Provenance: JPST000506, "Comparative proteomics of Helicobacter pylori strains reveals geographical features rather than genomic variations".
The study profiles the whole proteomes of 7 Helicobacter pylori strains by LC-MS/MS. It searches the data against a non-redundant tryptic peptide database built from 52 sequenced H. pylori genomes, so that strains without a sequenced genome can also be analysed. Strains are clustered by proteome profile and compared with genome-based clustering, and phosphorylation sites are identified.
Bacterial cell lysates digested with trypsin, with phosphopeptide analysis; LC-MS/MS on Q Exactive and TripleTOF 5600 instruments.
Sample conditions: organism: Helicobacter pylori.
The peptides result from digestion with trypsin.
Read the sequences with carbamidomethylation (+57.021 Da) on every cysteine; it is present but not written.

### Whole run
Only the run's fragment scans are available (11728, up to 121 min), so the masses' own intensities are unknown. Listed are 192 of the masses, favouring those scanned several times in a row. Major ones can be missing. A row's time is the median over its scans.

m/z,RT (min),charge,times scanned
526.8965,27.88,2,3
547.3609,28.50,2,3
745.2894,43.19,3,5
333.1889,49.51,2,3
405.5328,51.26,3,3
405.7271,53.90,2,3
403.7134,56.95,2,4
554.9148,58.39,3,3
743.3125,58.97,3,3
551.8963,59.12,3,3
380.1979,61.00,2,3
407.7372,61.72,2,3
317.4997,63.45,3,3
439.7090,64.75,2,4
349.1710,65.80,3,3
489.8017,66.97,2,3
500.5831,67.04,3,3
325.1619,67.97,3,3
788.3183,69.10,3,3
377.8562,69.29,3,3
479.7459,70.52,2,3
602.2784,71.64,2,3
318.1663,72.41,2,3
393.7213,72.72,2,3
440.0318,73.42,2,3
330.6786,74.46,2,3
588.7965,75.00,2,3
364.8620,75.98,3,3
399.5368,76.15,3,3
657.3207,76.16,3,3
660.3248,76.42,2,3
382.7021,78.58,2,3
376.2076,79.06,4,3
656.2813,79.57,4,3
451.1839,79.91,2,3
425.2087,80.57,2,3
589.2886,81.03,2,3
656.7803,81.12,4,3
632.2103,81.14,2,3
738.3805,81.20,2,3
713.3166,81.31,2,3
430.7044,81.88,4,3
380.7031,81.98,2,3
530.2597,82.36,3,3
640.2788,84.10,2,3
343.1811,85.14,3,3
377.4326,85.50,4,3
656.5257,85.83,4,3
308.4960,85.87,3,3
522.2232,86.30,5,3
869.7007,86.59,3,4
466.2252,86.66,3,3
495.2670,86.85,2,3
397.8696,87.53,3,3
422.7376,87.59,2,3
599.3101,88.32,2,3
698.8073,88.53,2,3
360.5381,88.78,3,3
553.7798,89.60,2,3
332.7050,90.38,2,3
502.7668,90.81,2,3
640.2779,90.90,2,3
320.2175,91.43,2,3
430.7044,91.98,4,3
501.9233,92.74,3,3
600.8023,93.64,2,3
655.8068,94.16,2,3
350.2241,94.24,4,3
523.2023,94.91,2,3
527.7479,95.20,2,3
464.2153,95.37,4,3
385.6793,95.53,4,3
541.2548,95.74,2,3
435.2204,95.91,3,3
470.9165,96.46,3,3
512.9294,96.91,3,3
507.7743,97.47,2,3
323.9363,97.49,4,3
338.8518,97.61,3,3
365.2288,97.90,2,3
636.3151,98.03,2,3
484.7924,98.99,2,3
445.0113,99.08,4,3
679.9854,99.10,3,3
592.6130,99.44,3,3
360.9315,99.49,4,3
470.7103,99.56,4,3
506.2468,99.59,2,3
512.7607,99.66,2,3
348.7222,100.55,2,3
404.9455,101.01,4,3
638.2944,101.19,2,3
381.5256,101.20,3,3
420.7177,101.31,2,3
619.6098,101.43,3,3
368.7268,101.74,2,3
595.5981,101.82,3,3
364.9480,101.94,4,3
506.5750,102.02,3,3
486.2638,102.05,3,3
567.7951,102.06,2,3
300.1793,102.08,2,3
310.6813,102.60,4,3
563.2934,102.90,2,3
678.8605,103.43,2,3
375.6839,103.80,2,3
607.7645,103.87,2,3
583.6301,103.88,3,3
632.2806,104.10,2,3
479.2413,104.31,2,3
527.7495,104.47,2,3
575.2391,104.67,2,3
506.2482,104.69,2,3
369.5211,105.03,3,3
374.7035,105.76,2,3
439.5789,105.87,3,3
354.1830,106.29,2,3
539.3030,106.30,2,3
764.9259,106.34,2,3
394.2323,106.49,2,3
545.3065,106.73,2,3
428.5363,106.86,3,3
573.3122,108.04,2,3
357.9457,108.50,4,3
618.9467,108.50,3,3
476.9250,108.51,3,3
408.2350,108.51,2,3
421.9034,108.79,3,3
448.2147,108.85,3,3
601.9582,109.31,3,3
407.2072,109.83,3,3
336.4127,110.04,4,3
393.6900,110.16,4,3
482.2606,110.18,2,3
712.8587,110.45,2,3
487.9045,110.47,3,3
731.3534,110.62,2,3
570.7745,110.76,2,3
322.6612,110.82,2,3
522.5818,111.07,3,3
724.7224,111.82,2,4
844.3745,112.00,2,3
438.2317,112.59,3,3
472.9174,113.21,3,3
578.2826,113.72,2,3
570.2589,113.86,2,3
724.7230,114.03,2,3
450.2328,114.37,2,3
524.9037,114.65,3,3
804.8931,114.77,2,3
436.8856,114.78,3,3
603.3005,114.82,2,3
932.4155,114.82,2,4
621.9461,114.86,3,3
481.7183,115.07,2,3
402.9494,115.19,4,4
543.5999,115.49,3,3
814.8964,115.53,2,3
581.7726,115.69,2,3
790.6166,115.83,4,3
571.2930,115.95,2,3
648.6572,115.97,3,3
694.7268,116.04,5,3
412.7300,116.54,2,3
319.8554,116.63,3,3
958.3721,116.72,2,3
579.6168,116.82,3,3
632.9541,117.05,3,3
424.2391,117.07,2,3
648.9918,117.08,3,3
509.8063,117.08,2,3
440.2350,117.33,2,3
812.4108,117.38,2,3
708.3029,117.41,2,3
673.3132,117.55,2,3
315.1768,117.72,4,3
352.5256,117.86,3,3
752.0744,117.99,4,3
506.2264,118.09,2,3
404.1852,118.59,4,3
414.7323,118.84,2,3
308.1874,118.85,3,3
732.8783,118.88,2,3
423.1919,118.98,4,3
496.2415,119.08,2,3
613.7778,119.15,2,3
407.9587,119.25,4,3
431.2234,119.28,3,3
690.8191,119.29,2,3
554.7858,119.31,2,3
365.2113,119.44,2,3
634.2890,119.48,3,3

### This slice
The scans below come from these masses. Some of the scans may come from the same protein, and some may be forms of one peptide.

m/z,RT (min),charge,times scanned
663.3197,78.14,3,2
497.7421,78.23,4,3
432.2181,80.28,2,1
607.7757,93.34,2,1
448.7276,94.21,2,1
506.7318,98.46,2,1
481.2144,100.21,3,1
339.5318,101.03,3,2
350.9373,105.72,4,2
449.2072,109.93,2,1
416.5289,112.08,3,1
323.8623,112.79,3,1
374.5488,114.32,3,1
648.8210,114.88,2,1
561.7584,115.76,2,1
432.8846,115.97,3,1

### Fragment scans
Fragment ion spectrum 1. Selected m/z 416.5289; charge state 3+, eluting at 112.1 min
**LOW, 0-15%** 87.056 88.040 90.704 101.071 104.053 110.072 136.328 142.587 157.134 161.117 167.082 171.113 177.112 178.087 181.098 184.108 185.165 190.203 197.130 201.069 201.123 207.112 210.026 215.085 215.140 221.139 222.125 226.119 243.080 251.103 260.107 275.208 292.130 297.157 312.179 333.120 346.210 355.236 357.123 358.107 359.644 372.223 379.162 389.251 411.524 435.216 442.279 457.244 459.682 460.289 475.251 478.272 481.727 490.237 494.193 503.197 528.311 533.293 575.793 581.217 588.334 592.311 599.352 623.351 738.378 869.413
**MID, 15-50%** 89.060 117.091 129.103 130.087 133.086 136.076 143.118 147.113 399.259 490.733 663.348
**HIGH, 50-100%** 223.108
Assignment: SYQMDYANKK
Confidence: confident
From: Delta-aminolevulinic acid dehydratase (BIZ48_00215, A0A1Q9JAW5)
Peak identities:
- 87.056: N immonium
- 88.040: D immonium
- 101.071: Q immonium
- 104.053: M immonium
- 129.103: y1-H2O+
- 130.087: y1-NH3+
- 136.076: Y immonium
- 147.113: y1+
- 223.108: a2+
- 251.103: b2+
- 260.107: internal QM
- 275.208: y2+
- 292.130: internal YQ
- 312.179: y5++
- 372.223: y3-NH3+
- 379.162: b3+
- 389.251: y3+
- 435.216: y7++
- 442.279: y4-H2O+
- 460.289: y4+
- 490.237: y8-H2O++
- 490.733: y8-NH3++
- 623.351: y5+
- 738.378: y6+
- 869.413: y7+

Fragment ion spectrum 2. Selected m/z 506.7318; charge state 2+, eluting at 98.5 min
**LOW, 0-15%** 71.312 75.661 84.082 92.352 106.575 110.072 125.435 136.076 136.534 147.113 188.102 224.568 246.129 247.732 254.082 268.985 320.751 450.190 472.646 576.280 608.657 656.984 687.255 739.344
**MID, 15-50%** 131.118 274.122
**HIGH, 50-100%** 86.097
Assignment: ICYYEHK
Confidence: fairly confident
From: Uncharacterized protein (F7218_07575, A0A7K1P1W6)
Peak identities:
- 84.082: K-NH3 immonium
- 86.097: L/I immonium
- 110.072: H immonium
- 136.076: Y immonium
- 147.113: y1+
- 246.129: a2+
- 274.122: b2+
- 450.190: y6++
- 576.280: y4+
- 739.344: y5+

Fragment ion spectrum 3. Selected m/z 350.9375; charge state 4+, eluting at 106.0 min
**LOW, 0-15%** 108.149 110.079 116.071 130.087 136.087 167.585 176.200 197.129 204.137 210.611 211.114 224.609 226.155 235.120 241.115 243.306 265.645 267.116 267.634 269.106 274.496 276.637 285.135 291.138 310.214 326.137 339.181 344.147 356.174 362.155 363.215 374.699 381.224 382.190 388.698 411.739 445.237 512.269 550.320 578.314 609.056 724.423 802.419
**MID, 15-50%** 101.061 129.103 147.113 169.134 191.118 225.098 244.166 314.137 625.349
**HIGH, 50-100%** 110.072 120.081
Assignment: AFHSHPVLMHPK
Confidence: confident
From: DNA 3'-5' helicase (HGK51_04425, A0ABD7CCD3)
Peak identities:
- 110.072: H immonium
- 120.081: F immonium
- 129.103: y1-H2O+
- 130.087: y1-NH3+
- 147.113: y1+
- 169.134: internal PV-CO
- 191.118: y3++
- 197.129: internal PV
- 225.098: internal HS
- 226.155: y2-H2O+
- 235.120: internal HP
- 241.115: internal MH-CO
- 244.166: y2+
- 269.106: internal MH
- 274.496: y7+++
- 285.135: internal FH
- 310.214: internal PVL
- 356.174: b3+
- 363.215: y3-H2O+
- 381.224: y3+
- 382.190: internal LMH
- 388.698: b7++
- 445.237: b8++
- 512.269: y4+
- 578.314: internal PVLMH
- 625.349: y5+
- 724.423: y6+

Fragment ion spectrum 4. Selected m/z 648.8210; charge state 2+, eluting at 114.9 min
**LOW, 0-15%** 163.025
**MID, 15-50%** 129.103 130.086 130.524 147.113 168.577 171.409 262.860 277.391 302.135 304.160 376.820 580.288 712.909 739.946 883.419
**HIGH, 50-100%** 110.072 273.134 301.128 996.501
Assignment: HYLAHEIEER
Confidence: fairly confident
From: Polyphosphate kinase (ppk, A0A7K1NYU7)
Peak identities:
- 110.072: H immonium
- 273.134: a2+
- 301.128: b2+
- 304.160: y2+
- 580.288: y9++
- 883.419: y7+
- 996.501: y8+

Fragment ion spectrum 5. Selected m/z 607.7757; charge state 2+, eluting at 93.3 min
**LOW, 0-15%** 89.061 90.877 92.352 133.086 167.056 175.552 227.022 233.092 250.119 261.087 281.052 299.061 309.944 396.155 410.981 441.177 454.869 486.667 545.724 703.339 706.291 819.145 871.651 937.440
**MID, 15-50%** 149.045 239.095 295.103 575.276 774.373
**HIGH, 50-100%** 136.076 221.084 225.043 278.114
Assignment: YNYAQANNEK
Confidence: fairly confident
From: Outer membrane beta-barrel protein (HGK51_07025, A0ABD7CEH1)
Peak identities:
- 136.076: Y immonium
- 250.119: a2+
- 261.087: b2-NH3+
- 278.114: b2+
- 441.177: b3+
- 575.276: y5+
- 703.339: y6+
- 774.373: y7+
- 937.440: y8+

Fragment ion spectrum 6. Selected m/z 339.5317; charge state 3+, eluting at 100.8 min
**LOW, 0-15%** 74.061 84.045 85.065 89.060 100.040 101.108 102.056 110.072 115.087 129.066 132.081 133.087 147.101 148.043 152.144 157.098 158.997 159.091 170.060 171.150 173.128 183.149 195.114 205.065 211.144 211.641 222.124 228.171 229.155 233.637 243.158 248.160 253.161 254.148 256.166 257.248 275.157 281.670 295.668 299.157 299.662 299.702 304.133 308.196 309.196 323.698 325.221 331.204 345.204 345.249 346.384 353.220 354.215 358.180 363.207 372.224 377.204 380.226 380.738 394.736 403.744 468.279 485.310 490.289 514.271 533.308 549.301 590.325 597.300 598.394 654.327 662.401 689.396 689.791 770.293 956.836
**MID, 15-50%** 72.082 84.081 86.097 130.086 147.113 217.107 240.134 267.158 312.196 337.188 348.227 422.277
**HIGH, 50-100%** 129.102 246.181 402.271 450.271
Assignment: EKPLM[+15.9949]GVVK
Confidence: confident
From: Co-chaperonin GroES (groES, P0A0R3)
Peak identities:
- 72.082: V immonium
- 74.061: y1++
- 84.045: E-H2O immonium
- 84.081: K-NH3 immonium
- 86.097: L/I immonium
- 101.108: K immonium
- 102.056: a1+
- 129.102: y1-H2O+
- 130.086: y1-NH3+
- 147.113: y1+
- 157.098: internal GV
- 173.128: y3++
- 183.149: internal PL-CO
- 205.065: internal M[+15.9949]G
- 211.144: internal PL
- 228.171: y2-H2O+
- 229.155: y2-NH3+
- 240.134: b2-H2O+
- 243.158: y5-CH4SO++
- 246.181: y2+
- 256.166: internal GVV
- 275.157: y5++
- 299.157: b5-H2O++
- 304.133: internal M[+15.9949]GV
- 337.188: b3-H2O+
- 345.249: y3+
- 348.227: y7-CH4SO++
- 358.180: internal PLM[+15.9949]
- 377.204: b7-H2O++
- 380.226: y7++
- 402.271: y4+
- 450.271: b4-H2O+
- 468.279: b4+
- 485.310: y5-CH4SO+
- 514.271: internal PLM[+15.9949]GV
- 549.301: y5+
- 598.394: y6-CH4SO+
- 654.327: b6-H2O+

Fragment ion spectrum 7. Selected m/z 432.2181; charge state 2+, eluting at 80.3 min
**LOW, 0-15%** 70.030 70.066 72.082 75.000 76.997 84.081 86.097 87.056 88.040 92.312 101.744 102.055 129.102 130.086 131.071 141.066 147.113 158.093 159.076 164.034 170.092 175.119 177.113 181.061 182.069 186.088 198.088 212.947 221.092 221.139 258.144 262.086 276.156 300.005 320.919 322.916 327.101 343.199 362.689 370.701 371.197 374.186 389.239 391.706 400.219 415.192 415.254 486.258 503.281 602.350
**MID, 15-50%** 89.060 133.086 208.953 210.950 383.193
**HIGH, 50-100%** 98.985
Assignment: NM[+15.9949]VNLEK
Confidence: confident
From: Uncharacterized protein (F7218_07575, A0A7K1P1W6)
Peak identities:
- 72.082: V immonium
- 84.081: K-NH3 immonium
- 86.097: L/I immonium
- 87.056: a1+
- 102.055: E immonium
- 129.102: y1-H2O+
- 130.086: y1-NH3+
- 147.113: y1+
- 198.088: b2-CH4SO+
- 258.144: y2-H2O+
- 262.086: b2+
- 276.156: y2+
- 389.239: y3+
- 400.219: precursor-CH4SO++
- 486.258: y4-NH3+
- 503.281: y4+
- 602.350: y5+

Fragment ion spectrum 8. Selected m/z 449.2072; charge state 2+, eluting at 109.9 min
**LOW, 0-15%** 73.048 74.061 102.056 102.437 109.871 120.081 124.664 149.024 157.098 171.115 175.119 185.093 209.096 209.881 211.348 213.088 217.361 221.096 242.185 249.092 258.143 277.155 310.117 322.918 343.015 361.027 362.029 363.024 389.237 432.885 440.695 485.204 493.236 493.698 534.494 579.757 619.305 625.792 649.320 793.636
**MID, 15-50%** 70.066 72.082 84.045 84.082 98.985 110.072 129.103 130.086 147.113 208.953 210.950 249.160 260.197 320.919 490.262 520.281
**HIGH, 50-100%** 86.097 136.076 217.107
Assignment: M[+15.9949]TEMELK
Confidence: confident
From: DUF1882 domain-containing protein (DB721_00815, A0A1A9H603)
Peak identities:
- 74.061: T immonium
- 84.045: E-H2O immonium
- 84.082: K-NH3 immonium
- 86.097: L/I immonium
- 102.056: E immonium
- 129.103: y1-H2O+
- 130.086: y1-NH3+
- 147.113: y1+
- 185.093: b2-CH4SO+
- 221.096: a2+
- 242.185: y2-H2O+
- 249.092: b2+
- 260.197: y2+
- 389.237: y3+
- 440.695: precursor-NH3++
- 520.281: y4+
- 649.320: y5+

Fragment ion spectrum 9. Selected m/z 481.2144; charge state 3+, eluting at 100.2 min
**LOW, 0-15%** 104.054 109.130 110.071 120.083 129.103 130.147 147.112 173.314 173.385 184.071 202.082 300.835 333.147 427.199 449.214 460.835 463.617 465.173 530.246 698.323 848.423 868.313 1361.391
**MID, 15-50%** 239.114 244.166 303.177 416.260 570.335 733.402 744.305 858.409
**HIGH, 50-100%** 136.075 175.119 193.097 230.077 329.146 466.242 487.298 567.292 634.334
Assignment: GYTHNGNMTYQR
Confidence: fairly confident
From: Outer membrane beta-barrel protein (HGK51_07025, A0ABD7CEH1)
Peak identities:
- 104.054: M immonium
- 110.071: H immonium
- 136.075: Y immonium
- 175.119: y1+
- 193.097: a2+
- 239.114: internal TH
- 303.177: y2+
- 449.214: y3-NH3+
- 466.242: y3+
- 567.292: y4+
- 698.323: y5+
- 744.305: b7+
Looks chimeric with: NDVM[+15.9949]ALQR (2+, m/z 481.74): b2+ 230.077, b3+ 329.146, y3+ 416.260, y4+ 487.298, y5+ 634.334, y6+ 733.402

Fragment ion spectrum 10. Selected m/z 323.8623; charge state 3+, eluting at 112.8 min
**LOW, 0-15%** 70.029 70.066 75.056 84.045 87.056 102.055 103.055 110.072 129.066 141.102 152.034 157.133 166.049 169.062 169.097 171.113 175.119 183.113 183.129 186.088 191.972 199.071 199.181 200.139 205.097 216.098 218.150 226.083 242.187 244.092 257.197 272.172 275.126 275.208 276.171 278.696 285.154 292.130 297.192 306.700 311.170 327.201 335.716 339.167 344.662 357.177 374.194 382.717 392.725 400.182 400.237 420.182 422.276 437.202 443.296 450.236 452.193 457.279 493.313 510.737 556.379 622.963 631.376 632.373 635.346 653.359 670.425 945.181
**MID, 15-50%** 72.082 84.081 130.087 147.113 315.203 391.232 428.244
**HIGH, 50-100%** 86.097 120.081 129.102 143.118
Assignment: GLENLKPAK
Confidence: confident
From: Large ribosomal subunit protein uL15 (rplO, A0A0B2E160)
Peak identities:
- 70.066: P immonium
- 84.045: E-H2O immonium
- 84.081: K-NH3 immonium
- 86.097: L/I immonium
- 87.056: N immonium
- 102.055: E immonium
- 129.102: y1-H2O+
- 130.087: y1-NH3+
- 141.102: internal PA-CO
- 143.118: a2+
- 147.113: y1+
- 169.097: internal PA
- 171.113: b2+
- 200.139: y2-H2O+
- 216.098: internal EN-CO
- 218.150: y2+
- 226.083: internal EN-H2O
- 242.187: internal LK
- 244.092: internal EN
- 278.696: y5++
- 297.192: y3-H2O+
- 315.203: y3+
- 327.201: y6-NH3++
- 335.716: y6++
- 339.167: internal LEN-H2O
- 357.177: internal LEN
- 391.232: y7-H2O++
- 400.237: y7++
- 443.296: y4+
- 556.379: y5+
- 670.425: y6+

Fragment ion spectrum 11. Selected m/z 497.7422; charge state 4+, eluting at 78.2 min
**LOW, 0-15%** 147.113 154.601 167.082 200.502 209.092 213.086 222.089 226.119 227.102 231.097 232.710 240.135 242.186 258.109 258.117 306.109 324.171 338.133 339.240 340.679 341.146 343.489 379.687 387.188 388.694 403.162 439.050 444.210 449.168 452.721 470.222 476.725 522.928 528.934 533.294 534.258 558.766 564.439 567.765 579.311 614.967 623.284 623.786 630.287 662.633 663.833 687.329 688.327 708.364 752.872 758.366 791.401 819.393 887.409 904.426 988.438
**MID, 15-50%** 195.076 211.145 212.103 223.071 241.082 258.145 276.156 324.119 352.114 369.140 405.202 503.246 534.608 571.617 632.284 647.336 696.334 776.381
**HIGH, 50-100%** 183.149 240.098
Assignment: EQEPIKEETQENKEEK
Confidence: confident
From: a variant or close relative of Poly E-rich protein (HGK51_01640, A0ABD7CB17)
Peak identities:
- 147.113: y1+
- 183.149: internal PI-CO
- 209.092: internal EP-H2O
- 211.145: internal PI
- 213.086: internal ET-H2O
- 227.102: internal EP
- 231.097: internal ET
- 240.098: b2-H2O+
- 241.082: b2-NH3+
- 242.186: internal IK
- 258.109: b2+
- 258.145: y2-H2O+
- 276.156: y2+
- 324.171: y5++
- 339.240: internal PIK
- 369.140: b3-H2O+
- 379.687: y6-H2O++
- 387.188: y3-H2O+
- 388.694: y6++
- 405.202: y3+
- 444.210: y7-NH3++
- 452.721: y7++
- 503.246: y8++
- 533.294: y4+
- 534.258: b9-NH3++
- 534.608: y13+++
- 558.766: y9-H2O++
- 567.765: y9++
- 623.284: y10-H2O++
- 623.786: y10-NH3++
- 632.284: y10++
- 647.336: y5+
- 687.329: y11-H2O++
- 696.334: y11++
- 708.364: b6-NH3+
- 752.872: y12++
- 758.366: y6-H2O+
- 776.381: y6+
- 887.409: y7-NH3+
- 904.426: y7+

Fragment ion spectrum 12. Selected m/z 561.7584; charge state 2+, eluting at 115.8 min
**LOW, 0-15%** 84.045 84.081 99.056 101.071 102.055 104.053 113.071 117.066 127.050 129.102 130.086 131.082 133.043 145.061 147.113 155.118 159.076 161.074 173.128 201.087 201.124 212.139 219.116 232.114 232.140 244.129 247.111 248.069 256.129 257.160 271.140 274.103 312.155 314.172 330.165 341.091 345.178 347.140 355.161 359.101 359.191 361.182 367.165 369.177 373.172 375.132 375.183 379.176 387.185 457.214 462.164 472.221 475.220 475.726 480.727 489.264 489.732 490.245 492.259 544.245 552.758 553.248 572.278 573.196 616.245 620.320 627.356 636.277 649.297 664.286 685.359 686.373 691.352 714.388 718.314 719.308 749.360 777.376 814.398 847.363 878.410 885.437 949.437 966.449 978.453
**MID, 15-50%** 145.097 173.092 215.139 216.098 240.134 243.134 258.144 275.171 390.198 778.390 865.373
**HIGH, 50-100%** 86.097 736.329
Assignment: GSLESCVDQK
Confidence: confident
From: Uncharacterized protein (F7218_07575, A0A7K1P1W6)
Peak identities:
- 84.045: E-H2O immonium
- 84.081: K-NH3 immonium
- 86.097: L/I immonium
- 101.071: Q immonium
- 102.055: E immonium
- 117.066: a2+
- 127.050: b2-H2O+
- 129.102: y1-H2O+
- 130.086: y1-NH3+
- 133.043: C(cam) immonium
- 145.061: b2+
- 147.113: y1+
- 173.128: internal SL-CO
- 201.124: internal SL
- 215.139: internal LE-CO
- 240.134: b3-H2O+
- 243.134: internal LE
- 248.069: internal SC
- 257.160: y2-H2O+
- 258.144: b3+
- 275.171: y2+
- 312.155: internal SLE-H2O
- 330.165: internal SLE
- 347.140: internal SCV
- 359.191: a4+
- 369.177: b4-H2O+
- 373.172: y3-NH3+
- 375.132: internal CVD
- 387.185: b4+
- 390.198: y3+
- 462.164: internal SCVD
- 480.727: y8-H2O++
- 489.264: y4+
- 489.732: y8++
- 552.758: precursor-H2O++
- 553.248: precursor-NH3++
- 616.245: b6-H2O+
- 649.297: y5+
- 718.314: y6-H2O+
- 719.308: y6-NH3+
- 736.329: y6+
- 847.363: y7-H2O+
- 865.373: y7+
- 978.453: y8+
Looks chimeric with: TAAELM[+15.9949]QEGR (2+, m/z 561.27): b2+ 173.092, y2+ 232.140, b3+ 244.129, y3+ 361.182, y5+ 636.277, y6+ 749.360, y8+ 949.437

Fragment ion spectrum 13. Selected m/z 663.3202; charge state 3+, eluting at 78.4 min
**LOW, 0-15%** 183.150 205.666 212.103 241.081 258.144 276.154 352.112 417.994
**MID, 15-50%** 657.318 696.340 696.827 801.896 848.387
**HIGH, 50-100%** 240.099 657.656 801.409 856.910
Assignment: EQEPIKEETQENKEEK
Confidence: tentative
From: a variant or close relative of Poly E-rich protein (HGK51_01640, A0ABD7CB17), if the peptide is right
Peak identities:
- 240.099: b2-H2O+
- 241.081: b2-NH3+
- 258.144: y2-H2O+
- 276.154: y2+
- 657.318: precursor-H2O+++
- 657.656: precursor-NH3+++
- 696.340: y11++
- 801.409: y13++
- 848.387: b14-NH3++
- 856.910: b14++

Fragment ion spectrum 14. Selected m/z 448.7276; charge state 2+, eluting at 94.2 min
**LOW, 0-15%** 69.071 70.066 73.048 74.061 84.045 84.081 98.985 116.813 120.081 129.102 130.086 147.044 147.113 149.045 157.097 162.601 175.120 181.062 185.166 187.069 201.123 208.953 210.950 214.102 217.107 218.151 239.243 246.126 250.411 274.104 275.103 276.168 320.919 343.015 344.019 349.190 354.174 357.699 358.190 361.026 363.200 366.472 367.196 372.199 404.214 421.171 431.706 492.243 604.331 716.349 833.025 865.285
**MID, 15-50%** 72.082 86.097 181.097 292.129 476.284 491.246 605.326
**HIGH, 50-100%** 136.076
Assignment: YQELSTR
Confidence: confident
From: Poly E-rich protein (HGK51_01640, A0ABD7CB17)
Peak identities:
- 74.061: T immonium
- 84.045: E-H2O immonium
- 86.097: L/I immonium
- 136.076: Y immonium
- 175.120: y1+
- 201.123: internal LS
- 275.103: b2-NH3+
- 276.168: y2+
- 292.129: b2+
- 358.190: y6-H2O++
- 363.200: y3+
- 367.196: y6++
- 421.171: b3+
- 476.284: y4+
- 605.326: y5+

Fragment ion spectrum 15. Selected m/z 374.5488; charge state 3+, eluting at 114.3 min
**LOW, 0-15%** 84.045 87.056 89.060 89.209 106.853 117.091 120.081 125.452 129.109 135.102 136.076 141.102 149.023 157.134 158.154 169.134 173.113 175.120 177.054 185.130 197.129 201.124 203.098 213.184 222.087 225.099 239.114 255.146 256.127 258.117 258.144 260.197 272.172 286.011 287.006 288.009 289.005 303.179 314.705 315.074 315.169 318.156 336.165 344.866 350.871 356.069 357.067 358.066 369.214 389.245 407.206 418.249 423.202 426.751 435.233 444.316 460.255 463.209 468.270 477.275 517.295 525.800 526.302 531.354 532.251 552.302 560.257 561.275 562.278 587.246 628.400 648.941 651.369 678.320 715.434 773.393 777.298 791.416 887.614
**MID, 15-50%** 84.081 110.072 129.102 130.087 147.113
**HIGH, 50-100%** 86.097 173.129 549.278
Assignment: APTHSPSALIK
Confidence: confident
From: DNA 3'-5' helicase (HGK51_04425, A0ABD7CCD3)
Peak identities:
- 84.081: K-NH3 immonium
- 86.097: L/I immonium
- 110.072: H immonium
- 129.102: y1-H2O+
- 130.087: y1-NH3+
- 141.102: a2+
- 147.113: y1+
- 256.127: internal PSA
- 260.197: y2+
- 314.705: y6++
- 318.156: internal PTH-H2O
- 336.165: internal PTH
- 350.871: y10+++
- 369.214: internal PSAL
- 407.206: b4+
- 423.202: internal PTHS
- 426.751: y8++
- 444.316: y4+
- 468.270: y9-H2O++
- 477.275: y9++
- 525.800: y10++
- 526.302: y10++ isotope
- 531.354: y5+
- 628.400: y6+
- 678.320: b7+
- 715.434: y7+

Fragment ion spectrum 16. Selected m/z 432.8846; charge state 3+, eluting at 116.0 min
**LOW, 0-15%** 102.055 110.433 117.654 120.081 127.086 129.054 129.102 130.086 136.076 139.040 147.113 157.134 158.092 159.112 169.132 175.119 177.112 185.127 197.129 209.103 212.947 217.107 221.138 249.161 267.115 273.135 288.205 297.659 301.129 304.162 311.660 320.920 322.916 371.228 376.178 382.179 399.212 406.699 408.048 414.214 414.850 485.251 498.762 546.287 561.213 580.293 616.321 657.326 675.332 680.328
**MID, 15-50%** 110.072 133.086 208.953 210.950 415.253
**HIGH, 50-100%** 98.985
The same neutral mass as scan 4, in a different charge state. The peaks in common include scan 4's b2+, y2+ and y9++.
Assignment: HYLAHEIEER
Confidence: confident
From: Polyphosphate kinase (ppk, A0A7K1NYU7)
Peak identities:
- 102.055: E immonium
- 110.072: H immonium
- 136.076: Y immonium
- 158.092: y1-NH3+
- 175.119: y1+
- 217.107: y3++
- 273.135: a2+
- 301.129: b2+
- 304.162: y2+
- 311.660: b5++
- 376.178: b6++
- 406.699: y6++
- 414.214: b3+
- 485.251: b4+
- 498.762: y8++
- 546.287: y4+
- 580.293: y9++
- 657.326: y5-H2O+
- 675.332: y5+

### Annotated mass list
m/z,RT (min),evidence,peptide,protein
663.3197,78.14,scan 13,EQEPIKEETQENKEEK (uncertain),"a variant or close relative of Poly E-rich protein (A0ABD7CB17), if the peptide is right"
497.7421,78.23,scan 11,EQEPIKEETQENKEEK,a variant or close relative of Poly E-rich protein (A0ABD7CB17)
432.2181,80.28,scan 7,NM[+15.9949]VNLEK,Uncharacterized protein (A0A7K1P1W6)
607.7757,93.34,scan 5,YNYAQANNEK,Outer membrane beta-barrel protein (A0ABD7CEH1)
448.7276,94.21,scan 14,YQELSTR,Poly E-rich protein (A0ABD7CB17)
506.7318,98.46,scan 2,ICYYEHK,Uncharacterized protein (A0A7K1P1W6)
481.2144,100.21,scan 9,GYTHNGNMTYQR,Outer membrane beta-barrel protein (A0ABD7CEH1)
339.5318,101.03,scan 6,EKPLM[+15.9949]GVVK,groES
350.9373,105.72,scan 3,AFHSHPVLMHPK,DNA 3'-5' helicase (A0ABD7CCD3)
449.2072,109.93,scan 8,M[+15.9949]TEMELK,DUF1882 domain-containing protein (A0A1A9H603)
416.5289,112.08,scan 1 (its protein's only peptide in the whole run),SYQMDYANKK,Delta-aminolevulinic acid dehydratase (A0A1Q9JAW5) (rests on one peptide)
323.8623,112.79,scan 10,GLENLKPAK,rplO
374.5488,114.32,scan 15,APTHSPSALIK,DNA 3'-5' helicase (A0ABD7CCD3)
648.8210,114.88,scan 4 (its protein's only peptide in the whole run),HYLAHEIEER,ppk (rests on one peptide)
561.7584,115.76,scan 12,GSLESCVDQK,Uncharacterized protein (A0A7K1P1W6)
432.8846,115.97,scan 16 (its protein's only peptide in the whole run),HYLAHEIEER,ppk (rests on one peptide)

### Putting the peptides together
- Scans 2, 7 and 12: 3 peptides of Uncharacterized protein (F7218_07575, A0A7K1P1W6). These scans cover residues 52-58 and 86-102 of its 289 residues.
- Scans 3 and 15: 2 peptides of DNA 3'-5' helicase (HGK51_04425, A0ABD7CCD3). These scans cover residues 469-480 and 499-509 of its 676 residues.
- Scans 5 and 9: 2 peptides of Outer membrane beta-barrel protein (HGK51_07025, A0ABD7CEH1). These scans cover residues 423-434 and 611-620 of its 744 residues.
- Scans 11 and 14: 2 peptides of Poly E-rich protein (HGK51_01640, A0ABD7CB17) or of its close relatives. Scan 13 may belong here too.